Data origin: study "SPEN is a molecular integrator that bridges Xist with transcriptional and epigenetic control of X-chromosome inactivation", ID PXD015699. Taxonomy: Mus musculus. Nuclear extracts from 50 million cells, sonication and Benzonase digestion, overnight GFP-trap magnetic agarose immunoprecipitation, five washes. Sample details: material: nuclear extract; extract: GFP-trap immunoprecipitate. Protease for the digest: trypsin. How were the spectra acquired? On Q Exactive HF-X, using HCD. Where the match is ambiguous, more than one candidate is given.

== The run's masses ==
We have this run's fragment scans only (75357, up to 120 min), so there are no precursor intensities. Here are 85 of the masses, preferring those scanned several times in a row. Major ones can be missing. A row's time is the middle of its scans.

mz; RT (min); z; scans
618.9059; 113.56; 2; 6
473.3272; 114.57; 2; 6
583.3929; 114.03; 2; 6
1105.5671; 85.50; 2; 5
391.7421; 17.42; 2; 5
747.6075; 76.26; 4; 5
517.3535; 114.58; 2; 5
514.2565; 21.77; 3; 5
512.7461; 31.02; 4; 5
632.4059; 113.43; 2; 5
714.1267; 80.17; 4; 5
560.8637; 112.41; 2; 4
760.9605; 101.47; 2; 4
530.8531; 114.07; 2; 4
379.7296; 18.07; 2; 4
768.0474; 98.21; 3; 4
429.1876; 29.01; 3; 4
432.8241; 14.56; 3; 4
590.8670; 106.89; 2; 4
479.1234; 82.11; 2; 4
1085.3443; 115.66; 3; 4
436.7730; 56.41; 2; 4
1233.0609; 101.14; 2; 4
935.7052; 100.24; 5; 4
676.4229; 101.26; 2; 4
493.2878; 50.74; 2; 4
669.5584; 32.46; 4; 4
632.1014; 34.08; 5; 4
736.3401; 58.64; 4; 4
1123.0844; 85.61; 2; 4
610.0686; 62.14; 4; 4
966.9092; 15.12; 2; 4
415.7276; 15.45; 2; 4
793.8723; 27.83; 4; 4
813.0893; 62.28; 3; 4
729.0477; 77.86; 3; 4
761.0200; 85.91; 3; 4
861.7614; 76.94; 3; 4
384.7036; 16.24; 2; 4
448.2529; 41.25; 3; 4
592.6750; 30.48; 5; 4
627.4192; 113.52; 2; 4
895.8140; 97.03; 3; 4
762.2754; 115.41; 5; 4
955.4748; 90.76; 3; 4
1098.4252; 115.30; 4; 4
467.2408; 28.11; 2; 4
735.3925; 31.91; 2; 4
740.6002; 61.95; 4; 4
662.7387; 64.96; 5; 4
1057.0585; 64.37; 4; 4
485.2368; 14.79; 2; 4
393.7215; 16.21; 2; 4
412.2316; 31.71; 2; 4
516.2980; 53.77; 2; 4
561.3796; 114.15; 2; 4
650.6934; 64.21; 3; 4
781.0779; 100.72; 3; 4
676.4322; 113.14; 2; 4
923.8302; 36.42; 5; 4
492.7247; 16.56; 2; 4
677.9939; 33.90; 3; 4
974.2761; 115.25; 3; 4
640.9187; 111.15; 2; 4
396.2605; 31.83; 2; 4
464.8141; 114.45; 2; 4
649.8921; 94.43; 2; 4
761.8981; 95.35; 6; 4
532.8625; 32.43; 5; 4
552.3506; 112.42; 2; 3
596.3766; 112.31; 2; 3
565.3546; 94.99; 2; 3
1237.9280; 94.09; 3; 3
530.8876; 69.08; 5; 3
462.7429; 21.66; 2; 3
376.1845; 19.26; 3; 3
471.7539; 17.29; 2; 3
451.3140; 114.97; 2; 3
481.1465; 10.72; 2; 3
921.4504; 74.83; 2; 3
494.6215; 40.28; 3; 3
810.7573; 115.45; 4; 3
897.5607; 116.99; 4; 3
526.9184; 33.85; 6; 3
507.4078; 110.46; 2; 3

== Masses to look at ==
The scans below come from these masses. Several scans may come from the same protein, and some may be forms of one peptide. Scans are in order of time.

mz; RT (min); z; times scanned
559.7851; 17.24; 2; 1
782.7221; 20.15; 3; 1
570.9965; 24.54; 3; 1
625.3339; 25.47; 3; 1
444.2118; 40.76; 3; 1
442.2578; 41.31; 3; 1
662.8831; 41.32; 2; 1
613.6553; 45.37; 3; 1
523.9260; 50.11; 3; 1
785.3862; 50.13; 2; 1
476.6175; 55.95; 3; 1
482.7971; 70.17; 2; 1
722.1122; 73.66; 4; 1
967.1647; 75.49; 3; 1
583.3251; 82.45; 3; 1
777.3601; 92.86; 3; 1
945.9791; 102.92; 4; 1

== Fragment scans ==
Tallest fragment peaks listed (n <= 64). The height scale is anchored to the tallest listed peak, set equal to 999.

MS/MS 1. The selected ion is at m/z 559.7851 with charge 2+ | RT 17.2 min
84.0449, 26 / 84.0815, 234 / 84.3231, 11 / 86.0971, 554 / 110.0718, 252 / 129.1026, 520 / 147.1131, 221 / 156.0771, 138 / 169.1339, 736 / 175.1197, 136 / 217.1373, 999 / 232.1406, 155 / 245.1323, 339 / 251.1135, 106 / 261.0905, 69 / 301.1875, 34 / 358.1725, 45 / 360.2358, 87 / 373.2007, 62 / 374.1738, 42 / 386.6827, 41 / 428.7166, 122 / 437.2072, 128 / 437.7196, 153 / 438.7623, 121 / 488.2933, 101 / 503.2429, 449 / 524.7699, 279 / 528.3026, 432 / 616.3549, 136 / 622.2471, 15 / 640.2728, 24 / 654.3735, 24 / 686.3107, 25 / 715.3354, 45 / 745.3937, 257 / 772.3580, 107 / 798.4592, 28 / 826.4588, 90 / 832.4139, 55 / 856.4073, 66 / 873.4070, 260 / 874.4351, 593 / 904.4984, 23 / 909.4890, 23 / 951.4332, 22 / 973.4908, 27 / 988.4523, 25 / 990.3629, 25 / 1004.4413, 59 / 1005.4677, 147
Candidate: IMEEQQKGR
Confidence: very strong
Other contenders: none close
From: N-alpha-acetyltransferase 35, NatC auxiliary subunit (Naa35, Q6PHQ8)
Fragment matches: immonium E-H2O (84.0449) | immonium K-NH3 (84.0815) | immonium L/I (86.0971) | y1+ (175.1197) | a2+ (217.1373) | y2+ (232.1406) | b2+ (245.1323) | internal-ME (261.0905) | y3+ (360.2358) | y6++ (373.2007) | b3+ (374.1738) | y7-H2O++ (428.7166) | y7++ (437.7196) | y4+ (488.2933) | y8++ (503.2429) | y5+ (616.3549) | y6+ (745.3937) | y7+ (874.4351) | y8-NH3+ (988.4523) | y8+ (1005.4677)

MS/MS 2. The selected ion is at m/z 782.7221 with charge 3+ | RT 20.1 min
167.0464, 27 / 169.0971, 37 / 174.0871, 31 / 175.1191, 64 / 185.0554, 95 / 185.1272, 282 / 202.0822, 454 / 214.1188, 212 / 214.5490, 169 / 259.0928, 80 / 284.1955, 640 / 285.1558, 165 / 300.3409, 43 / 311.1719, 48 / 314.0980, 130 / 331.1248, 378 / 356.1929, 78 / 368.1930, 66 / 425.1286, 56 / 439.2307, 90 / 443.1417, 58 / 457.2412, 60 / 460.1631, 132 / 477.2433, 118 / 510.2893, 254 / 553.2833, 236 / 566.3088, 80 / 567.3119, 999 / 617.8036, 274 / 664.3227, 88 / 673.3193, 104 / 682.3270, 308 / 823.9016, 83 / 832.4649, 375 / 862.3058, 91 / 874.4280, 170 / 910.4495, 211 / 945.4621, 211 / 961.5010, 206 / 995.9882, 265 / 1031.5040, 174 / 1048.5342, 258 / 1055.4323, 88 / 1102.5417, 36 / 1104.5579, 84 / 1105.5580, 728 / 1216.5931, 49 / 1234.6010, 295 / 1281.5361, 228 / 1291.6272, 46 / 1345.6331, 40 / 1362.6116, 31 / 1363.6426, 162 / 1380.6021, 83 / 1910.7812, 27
Candidate: AAAAATAATKGNGGGSGRVGAGDSSGAR
Confidence: strong
Other contenders: none close
From: Very-long-chain (3R)-3-hydroxyacyl-CoA dehydratase 2 (Hacd2, Q9D3B1)
Fragment matches: y1+ (175.1191) | b3+ (214.1188) | b4+ (285.1558) | b5+ (356.1929) | b6-H2O+ (439.2307) | b6+ (457.2412) | y5+ (477.2433) | y19++ (823.9016) | y20++ (874.4280) | y22++ (945.4621) | y23++ (995.9882) | y24++ (1031.5040) | y26++ (1102.5417)

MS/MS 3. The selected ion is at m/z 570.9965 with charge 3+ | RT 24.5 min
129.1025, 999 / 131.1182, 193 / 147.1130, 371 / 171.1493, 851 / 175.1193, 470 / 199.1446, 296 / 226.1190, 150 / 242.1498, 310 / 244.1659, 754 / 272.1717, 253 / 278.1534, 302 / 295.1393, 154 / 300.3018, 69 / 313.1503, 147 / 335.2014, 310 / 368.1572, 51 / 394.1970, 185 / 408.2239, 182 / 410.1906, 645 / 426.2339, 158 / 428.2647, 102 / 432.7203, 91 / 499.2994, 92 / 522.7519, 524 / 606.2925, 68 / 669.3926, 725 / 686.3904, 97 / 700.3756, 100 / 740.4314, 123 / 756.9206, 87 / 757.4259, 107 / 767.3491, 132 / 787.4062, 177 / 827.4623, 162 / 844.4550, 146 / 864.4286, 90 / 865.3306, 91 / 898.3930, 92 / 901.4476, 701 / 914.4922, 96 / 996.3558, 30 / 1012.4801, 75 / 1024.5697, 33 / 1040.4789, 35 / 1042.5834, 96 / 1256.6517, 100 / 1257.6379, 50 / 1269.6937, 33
Candidate: VVKKPASSSSAPQSIPK
Confidence: very strong
Other contenders: none close
From: Enhancer of mRNA-decapping protein 3 (Edc3, Q8K2D3)
Fragment matches: y1-H2O+ (129.1025) | y1+ (147.1130) | a2+ (171.1493) | b2+ (199.1446) | y2+ (244.1659) | internal-PQS-H2O (295.1393) | internal-PQS (313.1503) | y6++ (335.2014) | internal-PQSI (426.2339) | y6+ (669.3926) | y7+ (740.4314) | y15++ (756.9206) | y15++ 13C (757.4259) | y8+ (827.4623) | y9+ (914.4922) | b11-H2O+ (1024.5697) | b11+ (1042.5834) | y13+ (1256.6517)
Likely interfering peptide: LQNSNSAGVPR/2 at m/z 571.80, with y1+ (175.1193) | b2+ (242.1498) | y2+ (272.1717) | y4+ (428.2647) | y5+ (499.2994) | y7+ (700.3756) | y8+ (787.4062) | y9+ (901.4476)

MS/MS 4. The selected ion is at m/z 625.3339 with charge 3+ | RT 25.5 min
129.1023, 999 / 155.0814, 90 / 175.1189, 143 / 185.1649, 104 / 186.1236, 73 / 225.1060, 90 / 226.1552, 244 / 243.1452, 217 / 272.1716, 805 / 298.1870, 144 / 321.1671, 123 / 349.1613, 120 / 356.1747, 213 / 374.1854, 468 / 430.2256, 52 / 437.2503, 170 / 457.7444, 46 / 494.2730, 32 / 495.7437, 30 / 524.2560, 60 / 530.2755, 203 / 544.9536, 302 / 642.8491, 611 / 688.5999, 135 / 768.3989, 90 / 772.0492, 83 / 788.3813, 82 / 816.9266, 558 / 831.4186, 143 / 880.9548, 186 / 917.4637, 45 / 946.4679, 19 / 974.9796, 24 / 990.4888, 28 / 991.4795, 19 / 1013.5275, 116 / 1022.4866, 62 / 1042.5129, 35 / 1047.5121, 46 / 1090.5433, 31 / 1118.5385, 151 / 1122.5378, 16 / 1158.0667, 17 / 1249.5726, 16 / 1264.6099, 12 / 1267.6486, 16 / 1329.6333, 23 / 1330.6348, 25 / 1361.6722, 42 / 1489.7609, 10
Candidate: unknown

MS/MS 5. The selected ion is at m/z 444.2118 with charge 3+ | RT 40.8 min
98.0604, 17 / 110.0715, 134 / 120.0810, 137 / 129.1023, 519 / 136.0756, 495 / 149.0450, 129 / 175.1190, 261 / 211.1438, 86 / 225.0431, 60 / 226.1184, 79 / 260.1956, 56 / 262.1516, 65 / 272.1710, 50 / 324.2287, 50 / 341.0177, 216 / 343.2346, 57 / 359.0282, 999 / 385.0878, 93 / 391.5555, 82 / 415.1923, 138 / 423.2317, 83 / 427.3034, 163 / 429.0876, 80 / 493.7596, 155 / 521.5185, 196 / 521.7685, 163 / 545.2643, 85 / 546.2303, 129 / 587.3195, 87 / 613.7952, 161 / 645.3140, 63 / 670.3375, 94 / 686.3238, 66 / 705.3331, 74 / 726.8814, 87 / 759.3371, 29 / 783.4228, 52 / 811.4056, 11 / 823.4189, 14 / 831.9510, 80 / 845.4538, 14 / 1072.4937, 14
Candidate: REEMVNYFSR
Confidence: very strong
Other contenders: none close
From: N-alpha-acetyltransferase 35, NatC auxiliary subunit (Naa35, Q6PHQ8)
Fragment matches: immonium F (120.0810) | immonium Y (136.0756) | y1+ (175.1190) | y2+ (262.1516) | b3+ (415.1923) | b4+ (546.2303) | b5+ (645.3140) | y5+ (686.3238) | b6+ (759.3371)

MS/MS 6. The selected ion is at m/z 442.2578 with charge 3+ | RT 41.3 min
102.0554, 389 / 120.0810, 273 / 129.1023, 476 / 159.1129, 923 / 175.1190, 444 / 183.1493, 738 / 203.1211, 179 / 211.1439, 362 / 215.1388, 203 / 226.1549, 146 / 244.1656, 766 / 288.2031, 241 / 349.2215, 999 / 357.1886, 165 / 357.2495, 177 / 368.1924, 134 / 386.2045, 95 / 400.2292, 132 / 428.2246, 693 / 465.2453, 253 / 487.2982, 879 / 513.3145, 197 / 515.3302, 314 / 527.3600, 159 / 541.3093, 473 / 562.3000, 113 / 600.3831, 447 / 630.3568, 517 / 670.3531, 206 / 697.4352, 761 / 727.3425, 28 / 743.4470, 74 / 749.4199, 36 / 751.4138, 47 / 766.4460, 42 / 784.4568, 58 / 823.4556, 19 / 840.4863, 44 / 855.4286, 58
Candidate: RAEALEQGILPK
Confidence: very strong
Other contenders: none close
From: Cyclin-dependent kinase 7 (Cdk7, Q03147)
Fragment matches: immonium E (102.0554) | y1-H2O+ (129.1023) | y2-H2O+ (226.1549) | y2+ (244.1656) | b3+ (357.1886) | y3+ (357.2495) | a4+ (400.2292) | b4+ (428.2246) | a5+ (513.3145) | y5+ (527.3600) | b5+ (541.3093) | b6+ (670.3531) | y7-H2O+ (766.4460) | y7+ (784.4568) | b8+ (855.4286)

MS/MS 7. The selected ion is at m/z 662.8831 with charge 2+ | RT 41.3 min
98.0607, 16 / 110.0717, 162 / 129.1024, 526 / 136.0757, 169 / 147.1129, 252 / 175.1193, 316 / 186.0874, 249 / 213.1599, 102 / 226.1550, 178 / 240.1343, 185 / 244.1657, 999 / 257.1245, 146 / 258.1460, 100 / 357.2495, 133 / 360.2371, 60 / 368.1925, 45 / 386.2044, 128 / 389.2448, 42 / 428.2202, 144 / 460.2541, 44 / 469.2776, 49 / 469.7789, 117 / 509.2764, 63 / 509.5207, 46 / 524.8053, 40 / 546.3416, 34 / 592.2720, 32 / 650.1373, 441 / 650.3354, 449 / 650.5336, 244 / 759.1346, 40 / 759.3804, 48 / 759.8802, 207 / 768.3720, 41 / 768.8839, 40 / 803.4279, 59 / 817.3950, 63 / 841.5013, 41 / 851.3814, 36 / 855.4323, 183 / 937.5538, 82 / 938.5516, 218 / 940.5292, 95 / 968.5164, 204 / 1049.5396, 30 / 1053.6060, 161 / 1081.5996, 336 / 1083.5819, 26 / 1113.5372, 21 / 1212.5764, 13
The same neutral mass as scan 6, at another charge and at about the same time. The peaks in common include that scan's b8+, y2+ and y3+.
Candidate: RAEALEQGILPK
Confidence: strong
Other contenders: none close
From: Cyclin-dependent kinase 7 (Cdk7, Q03147)
Fragment matches: y1-H2O+ (129.1024) | y1+ (147.1129) | y2-H2O+ (226.1550) | y2+ (244.1657) | y3+ (357.2495) | b8+ (855.4323) | b9+ (968.5164) | a10+ (1053.6060) | b10+ (1081.5996)

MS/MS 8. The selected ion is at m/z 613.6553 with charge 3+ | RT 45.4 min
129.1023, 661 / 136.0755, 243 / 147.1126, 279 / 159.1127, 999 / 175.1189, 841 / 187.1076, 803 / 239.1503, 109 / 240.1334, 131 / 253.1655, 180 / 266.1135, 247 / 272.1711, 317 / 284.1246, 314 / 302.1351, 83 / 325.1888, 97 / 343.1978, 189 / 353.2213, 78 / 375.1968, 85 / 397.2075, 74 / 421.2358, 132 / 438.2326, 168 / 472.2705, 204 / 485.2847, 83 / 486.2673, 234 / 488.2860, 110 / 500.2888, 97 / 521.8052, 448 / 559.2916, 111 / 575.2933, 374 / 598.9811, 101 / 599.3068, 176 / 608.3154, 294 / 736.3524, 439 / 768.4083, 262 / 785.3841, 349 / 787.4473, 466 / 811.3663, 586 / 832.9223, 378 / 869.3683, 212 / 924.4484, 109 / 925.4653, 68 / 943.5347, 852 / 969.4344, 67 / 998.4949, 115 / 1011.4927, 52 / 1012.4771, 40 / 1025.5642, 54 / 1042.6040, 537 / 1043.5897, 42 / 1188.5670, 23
Candidate: LRETGQRFESFLAER
Confidence: very strong
Other contenders: none close
From: Putative helicase MOV-10 (Mov10, P23249)
Fragment matches: y1+ (175.1189) | b2-NH3+ (253.1655) | y3+ (375.1968) | b7++ (421.2358) | y4+ (488.2860) | b4+ (500.2888) | b9++ (559.2916) | b13++ (768.4083) | y13++ (785.3841) | b14++ (832.9223) | y8+ (998.4949)

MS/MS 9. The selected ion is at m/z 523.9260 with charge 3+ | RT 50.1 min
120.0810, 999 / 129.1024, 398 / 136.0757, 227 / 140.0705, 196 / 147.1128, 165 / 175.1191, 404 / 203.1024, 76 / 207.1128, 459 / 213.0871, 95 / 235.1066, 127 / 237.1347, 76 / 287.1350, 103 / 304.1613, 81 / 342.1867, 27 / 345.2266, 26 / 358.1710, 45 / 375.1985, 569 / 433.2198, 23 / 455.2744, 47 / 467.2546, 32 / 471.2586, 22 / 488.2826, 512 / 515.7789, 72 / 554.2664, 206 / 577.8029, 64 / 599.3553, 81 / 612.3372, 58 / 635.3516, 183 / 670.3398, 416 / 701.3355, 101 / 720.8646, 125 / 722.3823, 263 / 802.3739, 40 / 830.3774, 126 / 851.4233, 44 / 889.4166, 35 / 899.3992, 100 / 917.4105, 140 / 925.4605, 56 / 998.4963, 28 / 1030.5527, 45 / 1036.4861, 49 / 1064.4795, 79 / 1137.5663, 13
Relative to scan 8, this peptide measures about 269.19 Da lighter. Shared peaks include that scan's y1+, y3+, y4+ and y8+.
Candidate: ETGQRFESFLAER
Confidence: very strong
Other contenders: none close
From: Putative helicase MOV-10 (Mov10, P23249)
Fragment matches: immonium F (120.0810) | y1+ (175.1191) | a2+ (203.1024) | internal-SF-CO (207.1128) | b2-H2O+ (213.0871) | internal-SF (235.1066) | y2-NH3+ (287.1350) | y2+ (304.1613) | internal-GQR (342.1867) | y3-NH3+ (358.1710) | y3+ (375.1985) | internal-RFE (433.2198) | y4-NH3+ (471.2586) | y4+ (488.2826) | b5-H2O+ (554.2664) | y9++ (577.8029) | y5+ (635.3516) | y11++ (670.3398) | b6-H2O+ (701.3355) | y12++ (720.8646) | y6+ (722.3823) | b7-H2O+ (830.3774) | y7+ (851.4233) | b8-H2O+ (917.4105) | y8+ (998.4963) | b9-H2O+ (1064.4795) | y9-NH3+ (1137.5663)

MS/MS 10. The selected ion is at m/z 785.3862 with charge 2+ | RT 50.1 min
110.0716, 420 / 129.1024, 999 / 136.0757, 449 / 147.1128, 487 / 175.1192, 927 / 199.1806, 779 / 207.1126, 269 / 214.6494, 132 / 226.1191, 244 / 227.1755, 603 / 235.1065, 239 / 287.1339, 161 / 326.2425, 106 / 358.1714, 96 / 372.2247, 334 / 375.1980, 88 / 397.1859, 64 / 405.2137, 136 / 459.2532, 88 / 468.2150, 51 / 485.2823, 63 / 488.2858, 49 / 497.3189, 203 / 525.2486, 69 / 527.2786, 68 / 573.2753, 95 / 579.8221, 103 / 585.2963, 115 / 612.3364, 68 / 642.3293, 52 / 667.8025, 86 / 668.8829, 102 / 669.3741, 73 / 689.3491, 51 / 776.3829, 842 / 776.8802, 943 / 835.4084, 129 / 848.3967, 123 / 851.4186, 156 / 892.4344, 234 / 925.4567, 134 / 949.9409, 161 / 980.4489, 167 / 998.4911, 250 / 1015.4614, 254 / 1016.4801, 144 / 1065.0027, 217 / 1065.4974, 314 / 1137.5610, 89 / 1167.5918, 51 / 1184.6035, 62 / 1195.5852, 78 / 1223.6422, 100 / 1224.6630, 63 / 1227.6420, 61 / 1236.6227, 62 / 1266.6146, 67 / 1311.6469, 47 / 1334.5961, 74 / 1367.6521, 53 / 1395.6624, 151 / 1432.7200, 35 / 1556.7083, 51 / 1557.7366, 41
Same neutral mass as scan 9, at another charge and at about the same time. Shared peaks include that scan's y1+, y3+, y4+, y7+ and y8+.
Candidate: ETGQRFESFLAER
Confidence: very strong
Other contenders: none close
From: Putative helicase MOV-10 (Mov10, P23249)
Fragment matches: y1+ (175.1192) | y2-NH3+ (287.1339) | y3-NH3+ (358.1714) | y3+ (375.1980) | b8++ (468.2150) | y4+ (488.2858) | precursor-H2O++ (776.3829) | precursor-NH3++ (776.8802) | b7+ (848.3967) | y7+ (851.4186) | y8+ (998.4911) | y9-NH3+ (1137.5610) | b10+ (1195.5852) | b11+ (1266.6146) | b12+ (1395.6624)

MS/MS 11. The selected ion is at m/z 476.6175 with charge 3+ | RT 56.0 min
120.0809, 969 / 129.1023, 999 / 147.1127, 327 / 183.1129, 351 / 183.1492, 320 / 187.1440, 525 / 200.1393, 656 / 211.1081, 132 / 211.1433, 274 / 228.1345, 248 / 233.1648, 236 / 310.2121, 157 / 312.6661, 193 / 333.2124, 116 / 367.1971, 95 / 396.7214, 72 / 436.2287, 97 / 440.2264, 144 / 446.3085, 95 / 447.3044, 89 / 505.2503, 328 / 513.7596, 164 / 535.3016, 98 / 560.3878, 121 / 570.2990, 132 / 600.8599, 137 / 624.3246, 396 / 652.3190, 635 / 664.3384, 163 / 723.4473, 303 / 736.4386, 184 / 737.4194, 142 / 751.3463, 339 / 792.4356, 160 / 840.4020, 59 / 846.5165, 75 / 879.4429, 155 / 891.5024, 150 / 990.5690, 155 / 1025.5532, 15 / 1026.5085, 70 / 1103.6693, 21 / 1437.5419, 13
Candidate: LNPIVVKEVFNR
Confidence: very strong
Other contenders: none close
From: Symplekin (Sympk, Q80X82)
Fragment matches: immonium F (120.0809) | a2+ (200.1393) | b2-NH3+ (211.1081) | b2+ (228.1345) | internal-PIV (310.2121) | y6++ (396.7214) | y3+ (436.2287) | y4+ (535.3016) | y10++ (600.8599) | y5+ (664.3384) | y6+ (792.4356) | y7+ (891.5024) | y8+ (990.5690) | y9+ (1103.6693)

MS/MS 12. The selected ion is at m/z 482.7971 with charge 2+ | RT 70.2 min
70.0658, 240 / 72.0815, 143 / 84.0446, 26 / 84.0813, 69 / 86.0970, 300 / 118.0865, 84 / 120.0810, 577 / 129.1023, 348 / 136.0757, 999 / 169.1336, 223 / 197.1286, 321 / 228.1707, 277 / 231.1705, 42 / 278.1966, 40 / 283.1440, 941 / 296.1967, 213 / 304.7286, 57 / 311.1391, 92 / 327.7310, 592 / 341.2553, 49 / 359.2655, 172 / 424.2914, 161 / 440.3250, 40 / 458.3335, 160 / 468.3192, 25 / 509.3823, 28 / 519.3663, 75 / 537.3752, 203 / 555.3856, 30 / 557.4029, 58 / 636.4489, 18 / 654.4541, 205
Candidate: YFPVVKLV
Confidence: very strong
Other contenders: none close
From: N-alpha-acetyltransferase 35, NatC auxiliary subunit (Naa35, Q6PHQ8)
Fragment matches: immonium P (70.0658) | immonium V (72.0815) | immonium K-NH3 (84.0813) | immonium L/I (86.0970) | y1+ (118.0865) | immonium F (120.0810) | immonium Y (136.0757) | internal-PV-CO (169.1336) | internal-PV (197.1286) | internal-VK (228.1707) | y2+ (231.1705) | a2+ (283.1440) | internal-PVV (296.1967) | b2+ (311.1391) | y6++ (327.7310) | y3-H2O+ (341.2553) | y3+ (359.2655) | internal-PVVK (424.2914) | y4-H2O+ (440.3250) | y4+ (458.3335) | internal-PVVKL (537.3752) | y5+ (557.4029) | y6+ (654.4541)

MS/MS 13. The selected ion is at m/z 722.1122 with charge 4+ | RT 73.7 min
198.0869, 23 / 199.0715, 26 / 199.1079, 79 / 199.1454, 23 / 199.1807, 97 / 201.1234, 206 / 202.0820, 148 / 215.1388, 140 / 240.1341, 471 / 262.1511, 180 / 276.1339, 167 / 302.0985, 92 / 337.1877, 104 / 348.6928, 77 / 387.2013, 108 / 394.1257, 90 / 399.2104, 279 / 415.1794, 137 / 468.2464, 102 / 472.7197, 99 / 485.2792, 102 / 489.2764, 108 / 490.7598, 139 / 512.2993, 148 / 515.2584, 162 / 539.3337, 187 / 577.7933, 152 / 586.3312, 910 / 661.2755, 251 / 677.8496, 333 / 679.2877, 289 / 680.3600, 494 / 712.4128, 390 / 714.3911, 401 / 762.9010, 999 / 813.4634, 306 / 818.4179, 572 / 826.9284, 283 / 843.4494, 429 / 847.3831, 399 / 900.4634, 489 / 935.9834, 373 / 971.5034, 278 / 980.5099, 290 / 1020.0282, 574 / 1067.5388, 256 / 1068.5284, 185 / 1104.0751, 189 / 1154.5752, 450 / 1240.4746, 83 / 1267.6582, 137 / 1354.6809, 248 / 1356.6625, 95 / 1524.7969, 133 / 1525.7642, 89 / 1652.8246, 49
Candidate: LADDYTPAPAAFQGLSLSSHMSLLHSR
Confidence: very strong
Other contenders: none close
From: Zinc finger homeobox protein 2 (Zfhx2, Q2MHN3)
Fragment matches: internal-TP (199.1079) | internal-LS (201.1234) | internal-APA (240.1341) | y2+ (262.1511) | internal-FQ (276.1339) | internal-ADD (302.0985) | internal-PAPA (337.1877) | internal-PAAF (387.2013) | internal-DDY (394.1257) | y3+ (399.2104) | b4+ (415.1794) | y8++ (490.7598) | y4+ (512.2993) | internal-PAAFQ (515.2584) | y10++ (577.7933) | b6-H2O+ (661.2755) | y12++ (677.8496) | b6+ (679.2877) | y19+++ (680.3600) | y6+ (712.4128) | y14++ (762.9010) | y15-NH3++ (818.4179) | y15++ (826.9284) | y7+ (843.4494) | b8+ (847.3831) | y16++ (900.4634) | y17++ (935.9834) | y18++ (971.5034) | y8+ (980.5099) | y19++ (1020.0282) | y9+ (1067.5388) | y21++ (1104.0751) | y10+ (1154.5752) | y11+ (1267.6582) | y12+ (1354.6809) | y14+ (1524.7969)

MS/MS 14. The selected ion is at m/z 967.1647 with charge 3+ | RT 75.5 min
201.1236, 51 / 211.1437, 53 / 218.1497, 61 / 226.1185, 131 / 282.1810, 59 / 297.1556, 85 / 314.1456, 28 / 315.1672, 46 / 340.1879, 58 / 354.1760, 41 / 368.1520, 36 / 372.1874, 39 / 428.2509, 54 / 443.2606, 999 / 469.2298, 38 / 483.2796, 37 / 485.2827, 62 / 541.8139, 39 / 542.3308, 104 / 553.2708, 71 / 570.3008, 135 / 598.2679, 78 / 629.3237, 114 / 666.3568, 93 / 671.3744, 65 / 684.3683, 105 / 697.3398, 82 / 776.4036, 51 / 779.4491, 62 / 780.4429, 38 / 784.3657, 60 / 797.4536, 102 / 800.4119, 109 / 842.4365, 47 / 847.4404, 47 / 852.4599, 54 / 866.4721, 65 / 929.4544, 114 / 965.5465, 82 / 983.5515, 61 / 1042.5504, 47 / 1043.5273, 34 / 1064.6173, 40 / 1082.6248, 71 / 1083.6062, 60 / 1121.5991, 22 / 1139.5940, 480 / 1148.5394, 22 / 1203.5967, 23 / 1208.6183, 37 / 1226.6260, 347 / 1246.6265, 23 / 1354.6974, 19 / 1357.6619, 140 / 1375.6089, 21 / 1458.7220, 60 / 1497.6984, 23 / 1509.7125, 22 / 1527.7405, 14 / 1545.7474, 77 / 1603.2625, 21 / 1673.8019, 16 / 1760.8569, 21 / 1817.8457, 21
Candidate: LSVQGQAISVVGSQSTMSPLEEEVPQAK
Confidence: very strong
Other contenders: none close
From: Symplekin (Sympk, Q80X82)
Fragment matches: b2+ (201.1236) | internal-PL (211.1437) | y2+ (218.1497) | internal-PQ (226.1185) | b3-H2O+ (282.1810) | internal-PQA (297.1556) | internal-QGQ (314.1456) | internal-SVQ (315.1672) | internal-PLE (340.1879) | internal-SVQG (372.1874) | b4+ (428.2509) | y4+ (443.2606) | internal-PLEE (469.2298) | y5+ (542.3308) | y10++ (570.3008) | internal-PLEEE (598.2679) | b7-H2O+ (666.3568) | y6+ (671.3744) | b7+ (684.3683) | internal-PLEEEV (697.3398) | b8-H2O+ (779.4491) | b8+ (797.4536) | y7+ (800.4119) | b9-H2O+ (866.4721) | y8+ (929.4544) | b10-H2O+ (965.5465) | b10+ (983.5515) | y9+ (1042.5504) | b11-H2O+ (1064.6173) | b11+ (1082.6248) | y10+ (1139.5940) | y11-H2O+ (1208.6183) | y11+ (1226.6260) | y12+ (1357.6619) | y13+ (1458.7220) | y14-H2O+ (1527.7405) | y14+ (1545.7474) | y15+ (1673.8019) | y17+ (1817.8457)

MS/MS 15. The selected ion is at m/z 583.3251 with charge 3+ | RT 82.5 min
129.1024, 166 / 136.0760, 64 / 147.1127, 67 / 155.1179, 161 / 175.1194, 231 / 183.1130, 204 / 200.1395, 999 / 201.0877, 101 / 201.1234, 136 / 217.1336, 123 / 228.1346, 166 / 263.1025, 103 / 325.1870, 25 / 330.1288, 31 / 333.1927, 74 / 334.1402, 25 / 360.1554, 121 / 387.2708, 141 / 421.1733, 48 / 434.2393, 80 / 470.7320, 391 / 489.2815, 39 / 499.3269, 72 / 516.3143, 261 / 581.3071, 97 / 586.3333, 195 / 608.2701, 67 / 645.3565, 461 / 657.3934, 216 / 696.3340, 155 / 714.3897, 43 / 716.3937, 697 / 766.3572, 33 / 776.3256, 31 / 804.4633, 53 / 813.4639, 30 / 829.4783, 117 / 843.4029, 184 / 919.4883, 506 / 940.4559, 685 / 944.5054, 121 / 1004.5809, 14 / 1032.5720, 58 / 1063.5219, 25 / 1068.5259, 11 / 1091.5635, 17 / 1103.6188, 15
Candidate: KLSGLSAFDIAEELVR
Confidence: very strong
Other contenders: none close
From: Methyl-CpG-binding domain protein 3 (Mbd3, Q9Z2D8)
Fragment matches: y1+ (175.1194) | internal-AEE (330.1288) | internal-AFD (334.1402) | y3+ (387.2708) | internal-SAFD (421.1733) | b5+ (499.3269) | y4+ (516.3143) | y5+ (645.3565) | b7+ (657.3934) | y6+ (716.3937) | b8+ (804.4633) | y7+ (829.4783) | b9+ (919.4883) | y8+ (944.5054) | a10+ (1004.5809) | b10+ (1032.5720) | b11+ (1103.6188)
Likely interfering peptide: NLPFDFTWK/2 at m/z 584.30, with y1+ (147.1127) | b2+ (228.1346) | b3+ (325.1870) | y2+ (333.1927) | y3+ (434.2393) | y4+ (581.3071) | y5+ (696.3340) | y6+ (843.4029) | y7+ (940.4559)

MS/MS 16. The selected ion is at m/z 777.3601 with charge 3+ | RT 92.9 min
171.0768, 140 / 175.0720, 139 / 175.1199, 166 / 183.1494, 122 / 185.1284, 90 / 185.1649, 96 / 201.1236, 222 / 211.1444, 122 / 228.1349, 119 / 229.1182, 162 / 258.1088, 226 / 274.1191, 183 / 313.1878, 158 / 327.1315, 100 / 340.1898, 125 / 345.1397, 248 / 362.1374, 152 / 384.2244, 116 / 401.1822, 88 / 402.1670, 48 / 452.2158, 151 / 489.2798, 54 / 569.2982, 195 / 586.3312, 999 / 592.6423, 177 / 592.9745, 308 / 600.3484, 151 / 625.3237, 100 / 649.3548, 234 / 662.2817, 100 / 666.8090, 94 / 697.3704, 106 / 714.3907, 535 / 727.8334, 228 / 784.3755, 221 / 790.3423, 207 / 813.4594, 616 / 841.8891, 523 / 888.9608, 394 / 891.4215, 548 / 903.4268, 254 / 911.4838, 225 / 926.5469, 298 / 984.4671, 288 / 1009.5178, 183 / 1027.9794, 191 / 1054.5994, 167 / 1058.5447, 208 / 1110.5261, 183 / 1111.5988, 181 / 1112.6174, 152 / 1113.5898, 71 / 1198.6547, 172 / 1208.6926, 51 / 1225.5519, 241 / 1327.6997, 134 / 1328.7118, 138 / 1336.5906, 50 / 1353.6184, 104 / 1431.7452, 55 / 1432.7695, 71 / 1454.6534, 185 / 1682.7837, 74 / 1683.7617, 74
Candidate: SSTSWVDITQDFEDACRELK
Confidence: very strong
Other contenders: none close
From: N-alpha-acetyltransferase 35, NatC auxiliary subunit (Naa35, Q6PHQ8)
Fragment matches: b2+ (175.0720) | b3-H2O+ (258.1088) | b4-H2O+ (345.1397) | internal-WVD (401.1822) | y12++ (727.8334) | y13++ (784.3755) | y14++ (841.8891) | y15++ (891.4215) | y16++ (984.4671) | y17++ (1027.9794) | y9+ (1110.5261) | y10+ (1225.5519) | y11-NH3+ (1336.5906) | y11+ (1353.6184) | y12+ (1454.6534) | y14+ (1682.7837)

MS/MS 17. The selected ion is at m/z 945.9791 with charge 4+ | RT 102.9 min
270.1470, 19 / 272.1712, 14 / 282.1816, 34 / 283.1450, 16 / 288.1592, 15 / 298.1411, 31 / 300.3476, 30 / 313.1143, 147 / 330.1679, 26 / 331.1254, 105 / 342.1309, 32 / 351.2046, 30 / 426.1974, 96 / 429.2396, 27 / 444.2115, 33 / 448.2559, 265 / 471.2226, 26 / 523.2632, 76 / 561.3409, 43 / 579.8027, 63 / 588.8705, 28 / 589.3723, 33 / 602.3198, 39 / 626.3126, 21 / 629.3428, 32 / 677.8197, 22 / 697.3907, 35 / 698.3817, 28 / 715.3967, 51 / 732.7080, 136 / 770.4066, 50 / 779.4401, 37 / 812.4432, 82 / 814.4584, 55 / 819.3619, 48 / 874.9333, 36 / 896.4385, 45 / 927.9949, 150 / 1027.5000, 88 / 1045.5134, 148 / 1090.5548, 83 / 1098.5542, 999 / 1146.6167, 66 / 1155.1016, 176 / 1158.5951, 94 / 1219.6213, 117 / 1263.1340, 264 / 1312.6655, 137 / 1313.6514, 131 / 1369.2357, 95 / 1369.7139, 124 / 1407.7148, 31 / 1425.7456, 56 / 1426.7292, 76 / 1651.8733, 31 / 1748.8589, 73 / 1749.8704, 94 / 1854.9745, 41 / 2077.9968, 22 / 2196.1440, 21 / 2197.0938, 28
Candidate: QAVPPPPTPPPPESLGGGDKLACGACGKLFS(+79.97)NMLILK
Confidence: weak
Other contenders: none close
From: Zinc finger homeobox protein 2 (Zfhx2, Q2MHN3), if the peptide is right
Fragment matches: y8++ (523.2632) | y9++ (579.8027) | b8-H2O+ (770.4066) | y16++ (874.9333) | y8-H2O+ (1027.5000) | y8+ (1045.5134) | y9+ (1158.5951) | y16+ (1748.8589) | y16+ 13C (1749.8704)

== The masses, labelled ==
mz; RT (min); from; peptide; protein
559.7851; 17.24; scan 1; IMEEQQKGR; Naa35
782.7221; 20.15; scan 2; AAAAATAATKGNGGGSGRVGAGDSSGAR; Hacd2
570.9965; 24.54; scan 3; VVKKPASSSSAPQSIPK; Edc3
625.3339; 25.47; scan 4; not assigned; -
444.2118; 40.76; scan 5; REEMVNYFSR; Naa35
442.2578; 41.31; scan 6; RAEALEQGILPK; Cdk7
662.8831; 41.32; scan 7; RAEALEQGILPK; Cdk7
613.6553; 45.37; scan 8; LRETGQRFESFLAER; Mov10
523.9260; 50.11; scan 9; ETGQRFESFLAER; Mov10
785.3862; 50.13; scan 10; ETGQRFESFLAER; Mov10
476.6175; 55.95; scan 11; LNPIVVKEVFNR; Sympk
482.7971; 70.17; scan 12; YFPVVKLV; Naa35
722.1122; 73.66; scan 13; LADDYTPAPAAFQGLSLSSHMSLLHSR; Zfhx2
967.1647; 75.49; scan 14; LSVQGQAISVVGSQSTMSPLEEEVPQAK; Sympk
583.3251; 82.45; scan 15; KLSGLSAFDIAEELVR; Mbd3
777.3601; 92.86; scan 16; SSTSWVDITQDFEDACRELK; Naa35
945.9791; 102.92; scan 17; QAVPPPPTPPPPESLGGGDKLACGACGKLFS(+79.97)NMLILK (only a guess); Zfhx2, if the peptide is right

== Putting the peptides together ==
- Scans 1, 5, 12 and 16: 4 peptides of N-alpha-acetyltransferase 35, NatC auxiliary subunit (Naa35, Q6PHQ8). These scans cover residues 25-44, 322-331, 550-558 and 718-725 of its 725 residues.
- Scans 8, 9 and 10: 2 peptides of Putative helicase MOV-10 (Mov10, P23249). These scans cover residues 10-24 of its 1004 residues.
- Scans 11 and 14: 2 peptides of Symplekin (Sympk, Q80X82). These scans cover residues 493-520 and 913-924 of its 1288 residues.